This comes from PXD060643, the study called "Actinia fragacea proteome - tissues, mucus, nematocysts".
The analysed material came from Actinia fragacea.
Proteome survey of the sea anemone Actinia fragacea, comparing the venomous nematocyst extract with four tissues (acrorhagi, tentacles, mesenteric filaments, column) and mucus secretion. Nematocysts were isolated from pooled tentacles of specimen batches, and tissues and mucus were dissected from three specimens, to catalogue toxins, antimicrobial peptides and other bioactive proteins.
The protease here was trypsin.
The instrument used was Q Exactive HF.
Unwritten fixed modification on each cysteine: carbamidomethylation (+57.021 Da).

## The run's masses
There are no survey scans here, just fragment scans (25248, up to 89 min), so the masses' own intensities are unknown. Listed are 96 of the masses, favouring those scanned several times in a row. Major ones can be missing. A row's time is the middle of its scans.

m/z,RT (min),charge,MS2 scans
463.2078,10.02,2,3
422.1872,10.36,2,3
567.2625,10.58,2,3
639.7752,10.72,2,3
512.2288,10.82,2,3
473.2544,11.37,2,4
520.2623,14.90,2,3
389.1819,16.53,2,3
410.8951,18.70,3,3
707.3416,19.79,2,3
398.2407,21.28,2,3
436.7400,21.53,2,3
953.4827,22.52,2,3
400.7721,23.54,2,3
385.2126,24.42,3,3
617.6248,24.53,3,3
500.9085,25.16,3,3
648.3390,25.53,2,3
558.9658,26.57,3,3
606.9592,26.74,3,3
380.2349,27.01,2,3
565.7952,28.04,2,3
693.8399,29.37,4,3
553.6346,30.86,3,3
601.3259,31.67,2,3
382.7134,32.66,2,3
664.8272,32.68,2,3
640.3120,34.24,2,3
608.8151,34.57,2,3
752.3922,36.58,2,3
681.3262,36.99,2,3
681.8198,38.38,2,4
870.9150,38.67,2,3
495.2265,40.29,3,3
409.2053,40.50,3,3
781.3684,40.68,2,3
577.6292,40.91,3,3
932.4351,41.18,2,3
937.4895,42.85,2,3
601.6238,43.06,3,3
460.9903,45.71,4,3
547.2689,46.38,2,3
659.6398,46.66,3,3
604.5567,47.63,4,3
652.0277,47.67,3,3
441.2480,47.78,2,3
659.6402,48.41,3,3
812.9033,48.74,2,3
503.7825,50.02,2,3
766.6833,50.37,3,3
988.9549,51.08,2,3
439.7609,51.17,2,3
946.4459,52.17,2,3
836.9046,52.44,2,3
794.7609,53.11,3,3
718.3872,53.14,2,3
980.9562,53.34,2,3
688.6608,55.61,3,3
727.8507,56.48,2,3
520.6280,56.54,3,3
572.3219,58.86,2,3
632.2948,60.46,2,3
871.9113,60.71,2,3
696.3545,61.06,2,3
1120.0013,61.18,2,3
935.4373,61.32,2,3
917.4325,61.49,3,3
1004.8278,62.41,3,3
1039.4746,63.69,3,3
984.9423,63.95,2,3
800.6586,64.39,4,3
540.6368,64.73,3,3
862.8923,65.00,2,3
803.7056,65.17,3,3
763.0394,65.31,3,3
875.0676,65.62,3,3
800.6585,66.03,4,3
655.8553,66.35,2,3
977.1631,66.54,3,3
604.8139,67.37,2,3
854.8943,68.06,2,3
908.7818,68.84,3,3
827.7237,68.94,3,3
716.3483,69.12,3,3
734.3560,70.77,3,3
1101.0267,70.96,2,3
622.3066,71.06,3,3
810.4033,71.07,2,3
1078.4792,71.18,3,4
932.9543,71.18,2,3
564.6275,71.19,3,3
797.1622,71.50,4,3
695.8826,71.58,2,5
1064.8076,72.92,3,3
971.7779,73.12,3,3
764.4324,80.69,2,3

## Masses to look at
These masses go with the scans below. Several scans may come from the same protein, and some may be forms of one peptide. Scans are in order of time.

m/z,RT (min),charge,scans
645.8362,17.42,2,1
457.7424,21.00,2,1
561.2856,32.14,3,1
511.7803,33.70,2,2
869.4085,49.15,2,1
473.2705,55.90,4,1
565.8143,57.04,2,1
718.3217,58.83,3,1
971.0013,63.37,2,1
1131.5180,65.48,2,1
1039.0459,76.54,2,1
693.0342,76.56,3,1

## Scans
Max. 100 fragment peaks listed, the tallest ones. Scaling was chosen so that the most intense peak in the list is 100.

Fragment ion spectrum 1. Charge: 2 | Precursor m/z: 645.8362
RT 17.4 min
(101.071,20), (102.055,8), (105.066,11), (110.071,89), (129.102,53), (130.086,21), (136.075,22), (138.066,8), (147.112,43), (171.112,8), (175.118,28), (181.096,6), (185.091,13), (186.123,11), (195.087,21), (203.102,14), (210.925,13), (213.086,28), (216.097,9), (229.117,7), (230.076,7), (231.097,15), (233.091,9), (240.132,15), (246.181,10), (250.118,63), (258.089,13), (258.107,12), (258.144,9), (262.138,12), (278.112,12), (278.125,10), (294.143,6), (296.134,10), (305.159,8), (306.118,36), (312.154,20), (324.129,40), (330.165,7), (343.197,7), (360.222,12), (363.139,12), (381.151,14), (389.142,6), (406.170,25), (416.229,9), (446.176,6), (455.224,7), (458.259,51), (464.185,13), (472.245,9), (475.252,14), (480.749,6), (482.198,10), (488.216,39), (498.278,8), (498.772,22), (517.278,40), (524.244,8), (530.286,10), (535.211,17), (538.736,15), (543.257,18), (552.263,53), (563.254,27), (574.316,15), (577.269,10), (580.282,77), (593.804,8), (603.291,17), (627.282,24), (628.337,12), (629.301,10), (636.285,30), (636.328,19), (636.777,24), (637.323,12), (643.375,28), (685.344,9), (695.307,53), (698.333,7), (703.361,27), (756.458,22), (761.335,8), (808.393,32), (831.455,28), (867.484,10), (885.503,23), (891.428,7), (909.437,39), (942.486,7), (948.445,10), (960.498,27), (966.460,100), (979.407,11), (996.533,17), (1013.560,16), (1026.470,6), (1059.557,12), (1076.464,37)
Best match: NYQEIGKPVDK (0.98)
From: Endothelin-converting enzyme homolog isoform X1 (LOC116305239, A0A6P8IYD3, Actinia tenebrosa)
Peak annotations: 101.071 immonium Q, 102.055 immonium E, 129.102 y1-H2O, 130.086 y1-NH3, 136.075 immonium Y, 147.112 y1, 250.118 a2, 262.138 y2, 278.112 b2, 312.154 internal PVD, 343.197 y3-H2O, 389.142 b3-NH3, 406.170 b3, 458.259 y4, 498.278 y9-H2O++, 498.772 y9-NH3++, 535.211 b4, 637.323 parent-NH3++, 643.375 y6, 756.458 y7, 867.484 y8-H2O, 885.503 y8, 996.533 y9-NH3, 1013.560 y9
Another precursor seems to contribute: ETVEKEVDNVK [z=2] - 231.097 b2, 246.181 y2, 330.165 b3, 360.222 y3, 475.252 y4, 574.316 y5, 703.361 y6, 831.455 y7, 960.498 y8, 1059.557 y9

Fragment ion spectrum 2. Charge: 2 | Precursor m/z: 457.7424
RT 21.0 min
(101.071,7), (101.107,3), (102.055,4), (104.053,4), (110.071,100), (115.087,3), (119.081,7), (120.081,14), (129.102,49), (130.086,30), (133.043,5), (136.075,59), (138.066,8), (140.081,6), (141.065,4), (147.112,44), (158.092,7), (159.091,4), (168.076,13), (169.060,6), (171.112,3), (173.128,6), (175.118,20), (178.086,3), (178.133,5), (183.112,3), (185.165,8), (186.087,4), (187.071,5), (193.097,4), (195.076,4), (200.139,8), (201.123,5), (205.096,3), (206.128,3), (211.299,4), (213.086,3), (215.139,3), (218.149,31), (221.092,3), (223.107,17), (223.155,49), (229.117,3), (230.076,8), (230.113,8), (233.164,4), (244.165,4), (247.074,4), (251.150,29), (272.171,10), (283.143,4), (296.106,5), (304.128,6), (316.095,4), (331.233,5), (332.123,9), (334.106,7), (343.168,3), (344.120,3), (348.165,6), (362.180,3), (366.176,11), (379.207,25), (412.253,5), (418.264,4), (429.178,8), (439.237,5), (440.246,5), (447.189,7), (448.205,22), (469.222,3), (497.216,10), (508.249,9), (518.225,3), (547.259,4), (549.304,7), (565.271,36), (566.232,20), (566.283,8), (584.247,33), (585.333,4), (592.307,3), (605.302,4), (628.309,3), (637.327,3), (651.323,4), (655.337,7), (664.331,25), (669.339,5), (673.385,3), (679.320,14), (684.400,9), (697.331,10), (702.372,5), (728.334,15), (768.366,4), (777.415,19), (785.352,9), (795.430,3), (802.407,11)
Best match: HIDMSIAK (0.99)
From: Oligomycin sensitivity conferral protein (LOC116305289, A0A6P8IVB4, Actinia tenebrosa)
Peak annotations: 101.107 immonium K, 104.053 immonium M, 110.071 immonium H, 129.102 y1-H2O, 130.086 y1-NH3, 147.112 y1, 200.139 y2-H2O, 201.123 y2-NH3, 218.149 y2, 223.155 a2, 229.117 internal ID, 247.074 internal DM, 251.150 b2, 316.095 internal DMS-H2O, 331.233 y3, 334.106 internal DMS, 348.165 b3-H2O, 366.176 b3, 418.264 y4, 447.189 internal IDMS, 469.222 a4, 497.216 b4, 549.304 y5, 566.232 b5-H2O, 584.247 b5, 664.331 y6, 669.339 a6, 679.320 b6-H2O, 697.331 b6, 768.366 b7, 777.415 y7
Another precursor seems to contribute: QGYGEGFR [z=2] - 175.118 y1, 186.087 b2, 379.207 y3, 508.249 y4, 565.271 y5, 728.334 y6, 785.352 y7

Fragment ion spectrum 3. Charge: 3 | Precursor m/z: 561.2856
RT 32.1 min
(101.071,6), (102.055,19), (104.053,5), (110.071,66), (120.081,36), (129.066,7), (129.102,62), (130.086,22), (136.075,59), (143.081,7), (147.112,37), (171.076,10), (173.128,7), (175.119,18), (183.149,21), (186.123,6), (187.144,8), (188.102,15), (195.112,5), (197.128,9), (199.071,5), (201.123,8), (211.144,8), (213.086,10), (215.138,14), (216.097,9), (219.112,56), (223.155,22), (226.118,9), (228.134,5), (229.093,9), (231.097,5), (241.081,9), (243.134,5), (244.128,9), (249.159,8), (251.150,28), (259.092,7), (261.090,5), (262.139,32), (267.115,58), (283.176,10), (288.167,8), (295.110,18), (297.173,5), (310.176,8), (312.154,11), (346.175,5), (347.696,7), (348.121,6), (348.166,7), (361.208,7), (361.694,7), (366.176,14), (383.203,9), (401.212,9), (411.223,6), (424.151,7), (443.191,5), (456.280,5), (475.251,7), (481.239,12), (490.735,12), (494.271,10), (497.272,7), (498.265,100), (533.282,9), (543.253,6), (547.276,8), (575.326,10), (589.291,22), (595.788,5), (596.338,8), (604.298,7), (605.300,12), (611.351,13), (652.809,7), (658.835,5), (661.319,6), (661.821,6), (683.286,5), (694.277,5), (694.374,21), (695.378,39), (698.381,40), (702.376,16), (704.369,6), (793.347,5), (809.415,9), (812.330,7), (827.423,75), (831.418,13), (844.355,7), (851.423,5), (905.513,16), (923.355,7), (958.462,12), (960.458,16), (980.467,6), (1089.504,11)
Best match: HLDKVEEELNNVDK (0.99)
From: Oligomycin sensitivity conferral protein (LOC116305289, A0A6P8IVB4, Actinia tenebrosa)
Peak annotations: 102.055 immonium E, 110.071 immonium H, 129.102 y1-H2O, 130.086 y1-NH3, 147.112 y1, 223.155 a2, 244.128 y2-H2O, 251.150 b2, 262.139 y2, 288.167 b5-H2O++, 297.173 b5++, 348.166 b3-H2O, 361.208 y3, 361.694 b6++, 366.176 b3, 456.280 internal LDKV, 475.251 y4, 490.735 b8++, 494.271 b4, 547.276 b9++, 575.326 b5-H2O, 589.291 y5, 595.788 b10-NH3++, 604.298 b10++, 652.809 b11-NH3++, 658.835 y11++, 661.319 b11++, 661.821 b11++ isotope, 702.376 y6, 704.369 b6-H2O, 831.418 y7, 851.423 b7, 960.458 y8, 980.467 b8, 1089.504 y9
Another precursor seems to contribute: GKPDVVFQEDEEYK [z=3] - 186.123 b2, 283.176 b3, 310.176 y2, 497.272 b5, 596.338 b6, 683.286 y5, 812.330 y6

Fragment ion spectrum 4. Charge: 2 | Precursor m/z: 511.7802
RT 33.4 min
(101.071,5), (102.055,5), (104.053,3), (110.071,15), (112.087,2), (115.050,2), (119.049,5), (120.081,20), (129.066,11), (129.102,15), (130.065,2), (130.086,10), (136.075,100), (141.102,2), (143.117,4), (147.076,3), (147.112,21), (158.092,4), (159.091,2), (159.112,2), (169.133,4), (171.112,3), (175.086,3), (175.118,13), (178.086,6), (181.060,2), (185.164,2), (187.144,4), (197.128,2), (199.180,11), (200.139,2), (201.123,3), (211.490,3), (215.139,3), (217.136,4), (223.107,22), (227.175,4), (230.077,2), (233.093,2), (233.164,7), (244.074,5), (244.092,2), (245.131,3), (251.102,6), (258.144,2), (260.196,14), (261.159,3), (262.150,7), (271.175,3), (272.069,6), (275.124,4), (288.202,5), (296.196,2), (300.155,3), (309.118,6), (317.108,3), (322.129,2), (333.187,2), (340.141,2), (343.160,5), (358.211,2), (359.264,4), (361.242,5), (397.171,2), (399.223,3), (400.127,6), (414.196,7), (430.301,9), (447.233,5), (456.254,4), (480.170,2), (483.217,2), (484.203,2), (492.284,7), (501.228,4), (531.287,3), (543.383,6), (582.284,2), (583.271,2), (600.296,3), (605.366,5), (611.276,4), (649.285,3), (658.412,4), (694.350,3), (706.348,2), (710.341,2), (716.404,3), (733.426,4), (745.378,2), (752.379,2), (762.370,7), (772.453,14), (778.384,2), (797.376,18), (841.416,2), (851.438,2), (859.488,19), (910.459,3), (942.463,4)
Best match: YSNDIAVIK (0.99)
From: LOW QUALITY PROTEIN: MAM and LDL-receptor class A domain-containing protein 2-like (LOC116291549, A0A6P8HPJ0, Actinia tenebrosa)
Peak annotations: 129.102 y1-H2O, 130.086 y1-NH3, 136.075 immonium Y, 147.112 y1, 223.107 a2, 233.093 b2-H2O, 251.102 b2, 260.196 y2, 300.155 internal DIA, 317.108 internal SND, 343.160 internal NDI, 359.264 y3, 399.223 internal DIAV, 414.196 internal NDIA, 430.301 y4, 480.170 b4, 543.383 y5, 658.412 y6, 772.453 y7, 859.488 y8

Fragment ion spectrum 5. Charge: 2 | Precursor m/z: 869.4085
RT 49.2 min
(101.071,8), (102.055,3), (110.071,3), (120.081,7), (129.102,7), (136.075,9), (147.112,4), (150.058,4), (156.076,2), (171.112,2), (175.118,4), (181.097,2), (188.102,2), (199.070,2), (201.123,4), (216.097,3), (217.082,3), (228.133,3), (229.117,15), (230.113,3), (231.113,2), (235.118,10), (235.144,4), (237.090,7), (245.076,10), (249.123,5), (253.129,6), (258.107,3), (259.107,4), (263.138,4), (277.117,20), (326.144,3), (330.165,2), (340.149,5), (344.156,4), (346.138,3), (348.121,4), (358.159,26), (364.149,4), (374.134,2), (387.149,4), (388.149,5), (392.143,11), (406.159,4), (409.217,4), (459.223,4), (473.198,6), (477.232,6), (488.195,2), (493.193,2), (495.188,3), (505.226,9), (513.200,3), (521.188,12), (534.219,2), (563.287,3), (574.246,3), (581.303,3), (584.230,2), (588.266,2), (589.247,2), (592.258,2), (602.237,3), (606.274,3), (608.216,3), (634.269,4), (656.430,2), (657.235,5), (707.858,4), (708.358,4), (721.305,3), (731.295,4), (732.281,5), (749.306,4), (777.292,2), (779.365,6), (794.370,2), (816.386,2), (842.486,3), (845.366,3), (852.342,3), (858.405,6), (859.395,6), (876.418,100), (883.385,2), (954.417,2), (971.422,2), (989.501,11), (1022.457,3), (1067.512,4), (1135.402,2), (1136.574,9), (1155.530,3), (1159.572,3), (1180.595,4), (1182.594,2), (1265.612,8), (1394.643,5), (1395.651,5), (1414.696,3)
Best match: YCPHLLASCGFDGIK (0.90)
From: Adenosine deaminase (LOC116293184, A0A6P8HN78, Actinia tenebrosa)
Peak annotations: 110.071 immonium H, 120.081 immonium F, 129.102 y1-H2O, 136.075 immonium Y, 147.112 y1, 707.858 y13++, 708.358 y13++ isotope, 779.365 y14-NH3++, 883.385 y8, 954.417 y9, 1067.512 y10, 1180.595 y11, 1414.696 y13

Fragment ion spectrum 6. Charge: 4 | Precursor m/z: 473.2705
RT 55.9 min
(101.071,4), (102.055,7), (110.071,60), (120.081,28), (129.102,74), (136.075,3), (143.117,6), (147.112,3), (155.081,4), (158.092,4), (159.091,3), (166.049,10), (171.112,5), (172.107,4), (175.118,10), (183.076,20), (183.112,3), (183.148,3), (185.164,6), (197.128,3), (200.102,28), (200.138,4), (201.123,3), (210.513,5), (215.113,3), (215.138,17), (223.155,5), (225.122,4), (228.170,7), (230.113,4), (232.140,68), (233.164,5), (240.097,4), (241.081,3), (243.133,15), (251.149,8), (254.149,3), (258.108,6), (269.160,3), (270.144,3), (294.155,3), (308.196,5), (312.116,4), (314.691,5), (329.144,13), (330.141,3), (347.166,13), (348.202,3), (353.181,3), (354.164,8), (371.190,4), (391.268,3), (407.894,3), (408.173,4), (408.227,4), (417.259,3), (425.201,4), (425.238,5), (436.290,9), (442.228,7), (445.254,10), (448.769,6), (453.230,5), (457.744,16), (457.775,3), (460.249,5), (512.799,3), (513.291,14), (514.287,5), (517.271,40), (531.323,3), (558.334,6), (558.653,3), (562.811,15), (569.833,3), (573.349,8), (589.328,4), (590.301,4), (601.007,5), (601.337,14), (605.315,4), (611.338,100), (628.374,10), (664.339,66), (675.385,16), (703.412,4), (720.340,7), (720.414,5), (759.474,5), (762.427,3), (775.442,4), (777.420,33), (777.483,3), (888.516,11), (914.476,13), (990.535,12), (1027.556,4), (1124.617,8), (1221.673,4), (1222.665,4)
Best match: AQELVKPPIHLFGIDGR (0.99)
From: Oligomycin sensitivity conferral protein (LOC116305289, A0A6P8IVB4, Actinia tenebrosa)
Peak annotations: 101.071 immonium Q, 102.055 immonium E, 110.071 immonium H, 120.081 immonium F, 143.117 internal GI-CO, 158.092 y1-NH3, 171.112 internal GI, 172.107 a2, 175.118 y1, 183.076 b2-NH3, 200.102 b2, 215.113 y2-NH3, 215.138 internal EL-CO, 223.155 internal IH-CO, 225.122 internal EL-H2O, 228.170 internal VK, 230.113 internal QE-CO, 232.140 y2, 240.097 internal QE-H2O, 243.133 internal EL, 251.149 internal IH, 258.108 internal QE, 308.196 internal PPI, 312.116 b3-NH3, 329.144 b3, 330.141 y3-NH3, 347.166 y3, 348.202 internal PIH, 353.181 internal QEL-H2O, 371.190 internal QEL, 407.894 y11+++, 408.227 y11+++ isotope, 425.201 b4-NH3, 436.290 internal KPPI, 442.228 b4, 445.254 internal PPIH, 457.744 y8++, 460.249 y4, 514.287 y9++, 517.271 y5, 558.334 internal PPIHL, 562.811 y10++, 611.338 y11++, 664.339 y6, 675.385 y12++, 777.420 y7, 914.476 y8, 1027.556 y9, 1124.617 y10, 1221.673 y11, 1222.665 y11 isotope

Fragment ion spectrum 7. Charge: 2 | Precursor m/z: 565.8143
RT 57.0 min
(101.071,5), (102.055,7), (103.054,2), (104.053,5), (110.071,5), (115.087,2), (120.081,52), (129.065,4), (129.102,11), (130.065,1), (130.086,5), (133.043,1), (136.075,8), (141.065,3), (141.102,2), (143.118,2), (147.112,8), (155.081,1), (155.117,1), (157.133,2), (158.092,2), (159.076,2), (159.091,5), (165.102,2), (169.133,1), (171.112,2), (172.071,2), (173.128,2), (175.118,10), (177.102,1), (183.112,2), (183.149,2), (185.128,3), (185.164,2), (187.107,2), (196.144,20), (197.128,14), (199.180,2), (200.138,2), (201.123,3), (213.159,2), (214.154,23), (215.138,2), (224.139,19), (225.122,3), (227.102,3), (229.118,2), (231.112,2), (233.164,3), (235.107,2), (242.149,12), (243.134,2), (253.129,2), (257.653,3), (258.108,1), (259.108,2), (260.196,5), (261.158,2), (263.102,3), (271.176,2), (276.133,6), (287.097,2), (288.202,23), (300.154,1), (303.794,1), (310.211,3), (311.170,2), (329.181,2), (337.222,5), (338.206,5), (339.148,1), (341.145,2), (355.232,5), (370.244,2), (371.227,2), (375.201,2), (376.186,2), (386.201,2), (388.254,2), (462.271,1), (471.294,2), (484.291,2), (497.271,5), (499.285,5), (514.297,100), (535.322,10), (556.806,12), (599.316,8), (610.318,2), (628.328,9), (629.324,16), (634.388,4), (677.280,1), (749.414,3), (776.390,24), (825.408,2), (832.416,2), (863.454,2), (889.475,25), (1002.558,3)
Best match: QLIFDPEIR (0.99)
From: Endothelin-converting enzyme homolog isoform X1 (LOC116305239, A0A6P8IYD3, Actinia tenebrosa)
Peak annotations: 101.071 a1, 102.055 immonium E, 120.081 immonium F, 158.092 y1-NH3, 175.118 y1, 214.154 a2, 215.138 internal EI-CO, 224.139 b2-H2O, 225.122 b2-NH3, 227.102 internal PE, 233.164 internal IF-CO, 235.107 internal FD-CO, 242.149 b2, 243.134 internal EI, 257.653 y4++, 261.158 internal IF, 263.102 internal FD, 271.176 y2-NH3, 288.202 y2, 337.222 b3-H2O, 338.206 b3-NH3, 355.232 b3, 376.186 internal IFD, 484.291 b4-H2O, 497.271 y4-NH3, 514.297 y4, 556.806 parent-H2O++, 599.316 b5-H2O, 629.324 y5, 776.390 y6, 825.408 b7-H2O, 889.475 y7, 1002.558 y8

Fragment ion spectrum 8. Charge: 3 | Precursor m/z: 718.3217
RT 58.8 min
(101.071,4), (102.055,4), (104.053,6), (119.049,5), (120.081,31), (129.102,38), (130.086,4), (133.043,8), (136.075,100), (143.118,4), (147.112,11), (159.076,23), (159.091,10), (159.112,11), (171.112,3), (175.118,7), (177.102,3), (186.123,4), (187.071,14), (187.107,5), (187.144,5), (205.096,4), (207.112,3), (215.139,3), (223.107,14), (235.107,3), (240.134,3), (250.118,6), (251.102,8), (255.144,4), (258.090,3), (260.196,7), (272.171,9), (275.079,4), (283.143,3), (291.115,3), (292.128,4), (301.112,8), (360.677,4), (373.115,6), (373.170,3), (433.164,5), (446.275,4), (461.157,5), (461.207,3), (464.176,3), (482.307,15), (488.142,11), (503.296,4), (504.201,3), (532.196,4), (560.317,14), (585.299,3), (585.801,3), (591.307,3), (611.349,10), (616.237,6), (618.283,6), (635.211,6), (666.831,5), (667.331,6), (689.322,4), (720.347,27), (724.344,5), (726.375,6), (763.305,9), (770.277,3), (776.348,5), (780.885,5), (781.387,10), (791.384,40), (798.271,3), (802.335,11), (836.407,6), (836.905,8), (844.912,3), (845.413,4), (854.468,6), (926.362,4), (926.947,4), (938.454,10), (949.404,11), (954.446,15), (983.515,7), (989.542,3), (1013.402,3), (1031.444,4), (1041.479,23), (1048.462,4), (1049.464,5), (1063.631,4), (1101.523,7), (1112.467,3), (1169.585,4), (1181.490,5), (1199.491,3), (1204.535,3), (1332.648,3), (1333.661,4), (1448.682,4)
Best match: SVKPCDDFYSYACGGWIK (0.99)
From: Endothelin-converting enzyme homolog isoform X1 (LOC116305239, A0A6P8IYD3, Actinia tenebrosa)
Peak annotations: 120.081 immonium F, 129.102 y1-H2O, 130.086 y1-NH3, 133.043 immonium C(cam), 136.075 immonium Y, 147.112 y1, 159.091 immonium W, 159.112 a2, 187.107 b2, 207.112 internal YA-CO, 223.107 internal YS-CO, 235.107 internal YA, 251.102 internal YS, 258.090 internal PC, 260.196 y2, 275.079 internal CGG, 360.677 y6++, 373.115 internal PCD, 446.275 y3, 461.157 internal CGGW, 488.142 internal PCDD, 503.296 y4, 560.317 y5, 635.211 internal PCDDF, 720.347 y6, 791.384 y7, 798.271 internal PCDDFY, 802.335 b7, 949.404 b8, 954.446 y8, 1041.479 y9, 1112.467 b9, 1181.490 b10-H2O, 1199.491 b10, 1204.535 y10

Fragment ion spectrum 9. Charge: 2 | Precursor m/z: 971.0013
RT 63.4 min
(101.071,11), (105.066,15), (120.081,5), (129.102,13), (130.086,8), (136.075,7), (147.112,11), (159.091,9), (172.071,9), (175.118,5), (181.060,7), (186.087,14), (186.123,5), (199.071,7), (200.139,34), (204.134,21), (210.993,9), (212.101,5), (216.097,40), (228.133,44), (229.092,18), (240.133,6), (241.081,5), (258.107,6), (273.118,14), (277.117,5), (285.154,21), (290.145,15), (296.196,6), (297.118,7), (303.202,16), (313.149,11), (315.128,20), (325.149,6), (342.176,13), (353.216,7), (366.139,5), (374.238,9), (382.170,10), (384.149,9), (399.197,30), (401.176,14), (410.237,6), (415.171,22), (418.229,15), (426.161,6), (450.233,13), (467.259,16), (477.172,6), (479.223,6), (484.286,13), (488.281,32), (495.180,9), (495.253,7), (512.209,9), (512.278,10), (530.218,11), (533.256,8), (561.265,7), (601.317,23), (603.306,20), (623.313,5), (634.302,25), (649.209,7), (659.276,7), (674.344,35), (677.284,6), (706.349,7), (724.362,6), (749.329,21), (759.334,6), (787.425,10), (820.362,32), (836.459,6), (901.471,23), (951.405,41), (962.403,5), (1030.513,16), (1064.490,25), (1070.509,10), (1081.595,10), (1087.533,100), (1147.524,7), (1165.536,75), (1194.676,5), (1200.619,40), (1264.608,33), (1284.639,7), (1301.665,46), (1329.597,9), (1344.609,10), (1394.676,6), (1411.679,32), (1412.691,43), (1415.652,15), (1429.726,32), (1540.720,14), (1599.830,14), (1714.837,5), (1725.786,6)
Best match: NLNGLQTLGENIADNGGIK (0.98)
From: Endothelin-converting enzyme homolog isoform X1 (LOC116305239, A0A6P8IYD3, Actinia tenebrosa)
Peak annotations: 101.071 immonium Q, 129.102 y1-H2O, 130.086 y1-NH3, 147.112 y1, 172.071 internal NG, 200.139 a2, 228.133 b2, 229.092 internal NGG, 285.154 internal LNG, 325.149 b3-NH3, 342.176 b3, 374.238 y4, 382.170 b4-NH3, 399.197 b4, 484.286 a5, 488.281 y5, 495.253 b5-NH3, 512.278 b5, 603.306 y6, 623.313 b6-NH3, 674.344 y7, 724.362 b7-NH3, 787.425 y8, 836.459 b8-H2O, 901.471 y9, 1030.513 y10, 1070.509 y11-NH3, 1087.533 y11, 1200.619 y12, 1284.639 y13-NH3, 1301.665 y13, 1412.691 y14-NH3, 1429.726 y14, 1599.830 y16

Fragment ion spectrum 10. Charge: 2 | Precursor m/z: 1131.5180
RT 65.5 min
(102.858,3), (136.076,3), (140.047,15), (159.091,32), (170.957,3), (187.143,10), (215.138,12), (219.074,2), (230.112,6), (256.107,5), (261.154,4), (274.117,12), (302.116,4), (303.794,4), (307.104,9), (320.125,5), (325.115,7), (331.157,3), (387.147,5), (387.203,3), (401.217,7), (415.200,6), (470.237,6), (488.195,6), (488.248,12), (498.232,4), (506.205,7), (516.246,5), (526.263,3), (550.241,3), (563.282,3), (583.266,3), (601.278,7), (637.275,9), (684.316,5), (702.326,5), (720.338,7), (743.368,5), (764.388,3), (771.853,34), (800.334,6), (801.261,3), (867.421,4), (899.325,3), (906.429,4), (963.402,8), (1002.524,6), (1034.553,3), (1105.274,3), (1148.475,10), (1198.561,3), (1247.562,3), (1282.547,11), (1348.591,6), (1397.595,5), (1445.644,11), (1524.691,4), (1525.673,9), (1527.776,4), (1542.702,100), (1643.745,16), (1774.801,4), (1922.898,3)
Best match: TIWSMTPPTVNAYYSSSDNK (0.99)
From: Endothelin-converting enzyme homolog isoform X1 (LOC116305239, A0A6P8IYD3, Actinia tenebrosa)
Peak annotations: 136.076 immonium Y, 159.091 immonium W, 187.143 a2, 215.138 b2, 256.107 internal WS-H2O, 261.154 y2, 274.117 internal WS, 302.116 internal SMT-H2O, 320.125 internal SMT, 387.203 internal IWS, 401.217 b3, 470.237 b4-H2O, 488.248 b4, 506.205 internal WSMT, 550.241 y5, 601.278 b5-H2O, 637.275 y6, 702.326 b6-H2O, 720.338 b6, 771.853 y14++, 800.334 y7, 963.402 y8, 1148.475 y10, 1247.562 y11, 1348.591 y12, 1445.644 y13, 1524.691 y14-H2O, 1525.673 y14-NH3, 1542.702 y14, 1643.745 y15, 1774.801 y16

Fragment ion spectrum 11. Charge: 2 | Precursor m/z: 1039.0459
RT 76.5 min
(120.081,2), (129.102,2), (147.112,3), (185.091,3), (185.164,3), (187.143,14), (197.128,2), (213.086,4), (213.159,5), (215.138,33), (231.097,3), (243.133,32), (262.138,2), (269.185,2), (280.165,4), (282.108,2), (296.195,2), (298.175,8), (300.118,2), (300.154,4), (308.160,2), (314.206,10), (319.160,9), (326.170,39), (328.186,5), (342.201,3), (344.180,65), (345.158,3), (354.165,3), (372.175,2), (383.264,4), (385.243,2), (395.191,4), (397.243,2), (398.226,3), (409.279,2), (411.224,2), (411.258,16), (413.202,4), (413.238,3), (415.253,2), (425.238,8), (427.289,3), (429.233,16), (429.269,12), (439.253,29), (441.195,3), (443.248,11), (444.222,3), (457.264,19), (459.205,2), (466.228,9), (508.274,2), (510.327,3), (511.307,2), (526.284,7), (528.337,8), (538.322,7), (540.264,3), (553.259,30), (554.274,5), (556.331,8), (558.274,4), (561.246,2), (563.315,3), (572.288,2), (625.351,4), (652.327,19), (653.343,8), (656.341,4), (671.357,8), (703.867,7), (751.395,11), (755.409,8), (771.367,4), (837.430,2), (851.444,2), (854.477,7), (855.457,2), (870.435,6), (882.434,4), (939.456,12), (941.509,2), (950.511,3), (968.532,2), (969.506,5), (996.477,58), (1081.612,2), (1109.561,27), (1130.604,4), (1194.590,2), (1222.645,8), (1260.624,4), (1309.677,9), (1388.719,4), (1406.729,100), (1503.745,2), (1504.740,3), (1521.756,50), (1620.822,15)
Best match: LETLVDPSLIGGMVVSFGDK (0.99)
From: Oligomycin sensitivity conferral protein (LOC116305289, A0A6P8IVB4, Actinia tenebrosa)
Peak annotations: 120.081 immonium F, 129.102 y1-H2O, 147.112 y1, 185.091 internal PS, 185.164 internal LV-CO, 213.086 internal DP, 213.159 internal LV, 215.138 a2, 231.097 internal ET, 243.133 b2, 262.138 y2, 280.165 internal PSL-H2O, 282.108 internal DPS-H2O, 296.195 internal TLV-H2O, 298.175 internal PSL, 300.118 internal DPS, 314.206 internal TLV, 319.160 y3, 326.170 b3-H2O, 328.186 internal LVD, 344.180 b3, 345.158 internal GGMV, 411.258 internal PSLI, 413.202 internal DPSL, 425.238 internal LVDP, 429.233 internal TLVD, 429.269 a4, 439.253 b4-H2O, 443.248 internal ETLV, 457.264 b4, 466.228 y4, 528.337 a5, 538.322 b5-H2O, 553.259 y5, 556.331 b5, 652.327 y6, 653.343 b6-H2O, 671.357 b6, 703.867 y14++, 751.395 y7, 837.430 b8-H2O, 882.434 y8, 939.456 y9, 950.511 b9-H2O, 968.532 b9, 996.477 y10, 1081.612 b10, 1109.561 y11, 1222.645 y12, 1309.677 y13, 1388.719 y14-H2O, 1406.729 y14, 1503.745 y15-H2O, 1504.740 y15-NH3, 1521.756 y15, 1620.822 y16

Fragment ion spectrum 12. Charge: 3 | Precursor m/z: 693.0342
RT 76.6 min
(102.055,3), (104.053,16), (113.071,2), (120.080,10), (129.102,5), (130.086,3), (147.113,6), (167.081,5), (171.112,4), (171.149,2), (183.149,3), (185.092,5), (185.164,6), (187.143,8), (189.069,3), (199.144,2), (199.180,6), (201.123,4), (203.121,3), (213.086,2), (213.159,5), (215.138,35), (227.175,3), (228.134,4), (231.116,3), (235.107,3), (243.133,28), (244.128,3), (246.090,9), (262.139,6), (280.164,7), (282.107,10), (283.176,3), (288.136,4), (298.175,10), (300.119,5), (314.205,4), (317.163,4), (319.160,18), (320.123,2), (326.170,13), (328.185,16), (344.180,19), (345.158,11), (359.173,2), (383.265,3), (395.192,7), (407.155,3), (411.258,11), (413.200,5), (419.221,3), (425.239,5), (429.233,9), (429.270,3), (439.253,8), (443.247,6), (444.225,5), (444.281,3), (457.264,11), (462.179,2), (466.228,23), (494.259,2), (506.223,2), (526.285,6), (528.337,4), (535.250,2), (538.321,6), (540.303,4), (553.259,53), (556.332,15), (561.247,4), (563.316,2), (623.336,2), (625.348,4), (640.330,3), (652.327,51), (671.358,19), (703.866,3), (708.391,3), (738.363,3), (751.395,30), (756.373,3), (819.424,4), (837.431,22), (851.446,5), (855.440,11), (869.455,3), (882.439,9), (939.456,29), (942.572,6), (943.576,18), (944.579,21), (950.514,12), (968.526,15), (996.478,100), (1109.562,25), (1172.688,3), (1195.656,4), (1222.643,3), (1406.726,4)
Same neutral mass as scan 11, in a different charge state and at about the same time. Recurring here: that scan's y7, y8, y9, y10, y11, y12, y14 and y14++.
Best match: LETLVDPSLIGGMVVSFGDK (0.99)
From: Oligomycin sensitivity conferral protein (LOC116305289, A0A6P8IVB4, Actinia tenebrosa)
Peak annotations: 102.055 immonium E, 104.053 immonium M, 120.080 immonium F, 129.102 y1-H2O, 130.086 y1-NH3, 147.113 y1, 167.081 internal PS-H2O, 171.112 internal IG, 171.149 internal VV-CO, 185.092 internal PS, 185.164 internal LV-CO, 189.069 internal GM, 199.144 internal VV, 199.180 internal LI-CO, 201.123 internal SL, 203.121 internal MV-CO, 213.086 internal DP, 213.159 internal LV, 215.138 a2, 227.175 internal LI, 228.134 internal IGG, 231.116 internal MV, 235.107 internal SF, 243.133 b2, 244.128 y2-H2O, 246.090 internal GGM, 262.139 y2, 280.164 internal PSL-H2O, 282.107 internal DPS-H2O, 288.136 internal GMV, 298.175 internal PSL, 300.119 internal DPS, 314.205 internal TLV, 319.160 y3, 320.123 internal FGD, 326.170 b3-H2O, 328.185 internal LVD, 344.180 b3, 345.158 internal GGMV, 359.173 internal IGGM, 407.155 internal SFGD, 411.258 internal PSLI, 413.200 internal DPSL, 425.239 internal LVDP, 429.233 internal TLVD, 429.270 a4, 439.253 b4-H2O, 443.247 internal ETLV, 457.264 b4, 466.228 y4, 528.337 a5, 535.250 y5-H2O, 538.321 b5-H2O, 553.259 y5, 556.332 b5, 652.327 y6, 671.358 b6, 703.866 y14++, 751.395 y7, 837.431 b8-H2O, 855.440 b8, 882.439 y8, 939.456 y9, 950.514 b9-H2O, 968.526 b9, 996.478 y10, 1109.562 y11, 1195.656 b12, 1222.643 y12, 1406.726 y14

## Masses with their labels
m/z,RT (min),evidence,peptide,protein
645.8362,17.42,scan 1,NYQEIGKPVDK,Endothelin-converting enzyme homolog isoform X1 (A0A6P8IYD3)
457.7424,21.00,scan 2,HIDMSIAK,Oligomycin sensitivity conferral protein (A0A6P8IVB4)
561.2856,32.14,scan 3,HLDKVEEELNNVDK,Oligomycin sensitivity conferral protein (A0A6P8IVB4)
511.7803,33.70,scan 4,YSNDIAVIK,LOW QUALITY PROTEIN: MAM and LDL-receptor class A domain-containing protein 2-like (A0A6P8HPJ0)
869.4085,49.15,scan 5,YCPHLLASCGFDGIK,Adenosine deaminase (A0A6P8HN78)
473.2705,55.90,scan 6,AQELVKPPIHLFGIDGR,Oligomycin sensitivity conferral protein (A0A6P8IVB4)
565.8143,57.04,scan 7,QLIFDPEIR,Endothelin-converting enzyme homolog isoform X1 (A0A6P8IYD3)
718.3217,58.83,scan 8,SVKPCDDFYSYACGGWIK,Endothelin-converting enzyme homolog isoform X1 (A0A6P8IYD3)
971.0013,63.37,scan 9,NLNGLQTLGENIADNGGIK,Endothelin-converting enzyme homolog isoform X1 (A0A6P8IYD3)
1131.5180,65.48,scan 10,TIWSMTPPTVNAYYSSSDNK,Endothelin-converting enzyme homolog isoform X1 (A0A6P8IYD3)
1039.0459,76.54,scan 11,LETLVDPSLIGGMVVSFGDK,Oligomycin sensitivity conferral protein (A0A6P8IVB4)
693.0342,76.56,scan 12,LETLVDPSLIGGMVVSFGDK,Oligomycin sensitivity conferral protein (A0A6P8IVB4)

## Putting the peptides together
- Scans 1, 7, 8, 9 and 10: 5 peptides of Endothelin-converting enzyme homolog isoform X1 (LOC116305239, A0A6P8IYD3, Actinia tenebrosa). These scans cover residues 127-144, 171-179, 562-592 and 675-693 of its 788 residues.
- Scans 2, 3, 6, 11 and 12: 4 peptides of Oligomycin sensitivity conferral protein (LOC116305289, A0A6P8IVB4, Actinia tenebrosa). These scans cover residues 30-46, 60-73 and 180-207 of its 220 residues.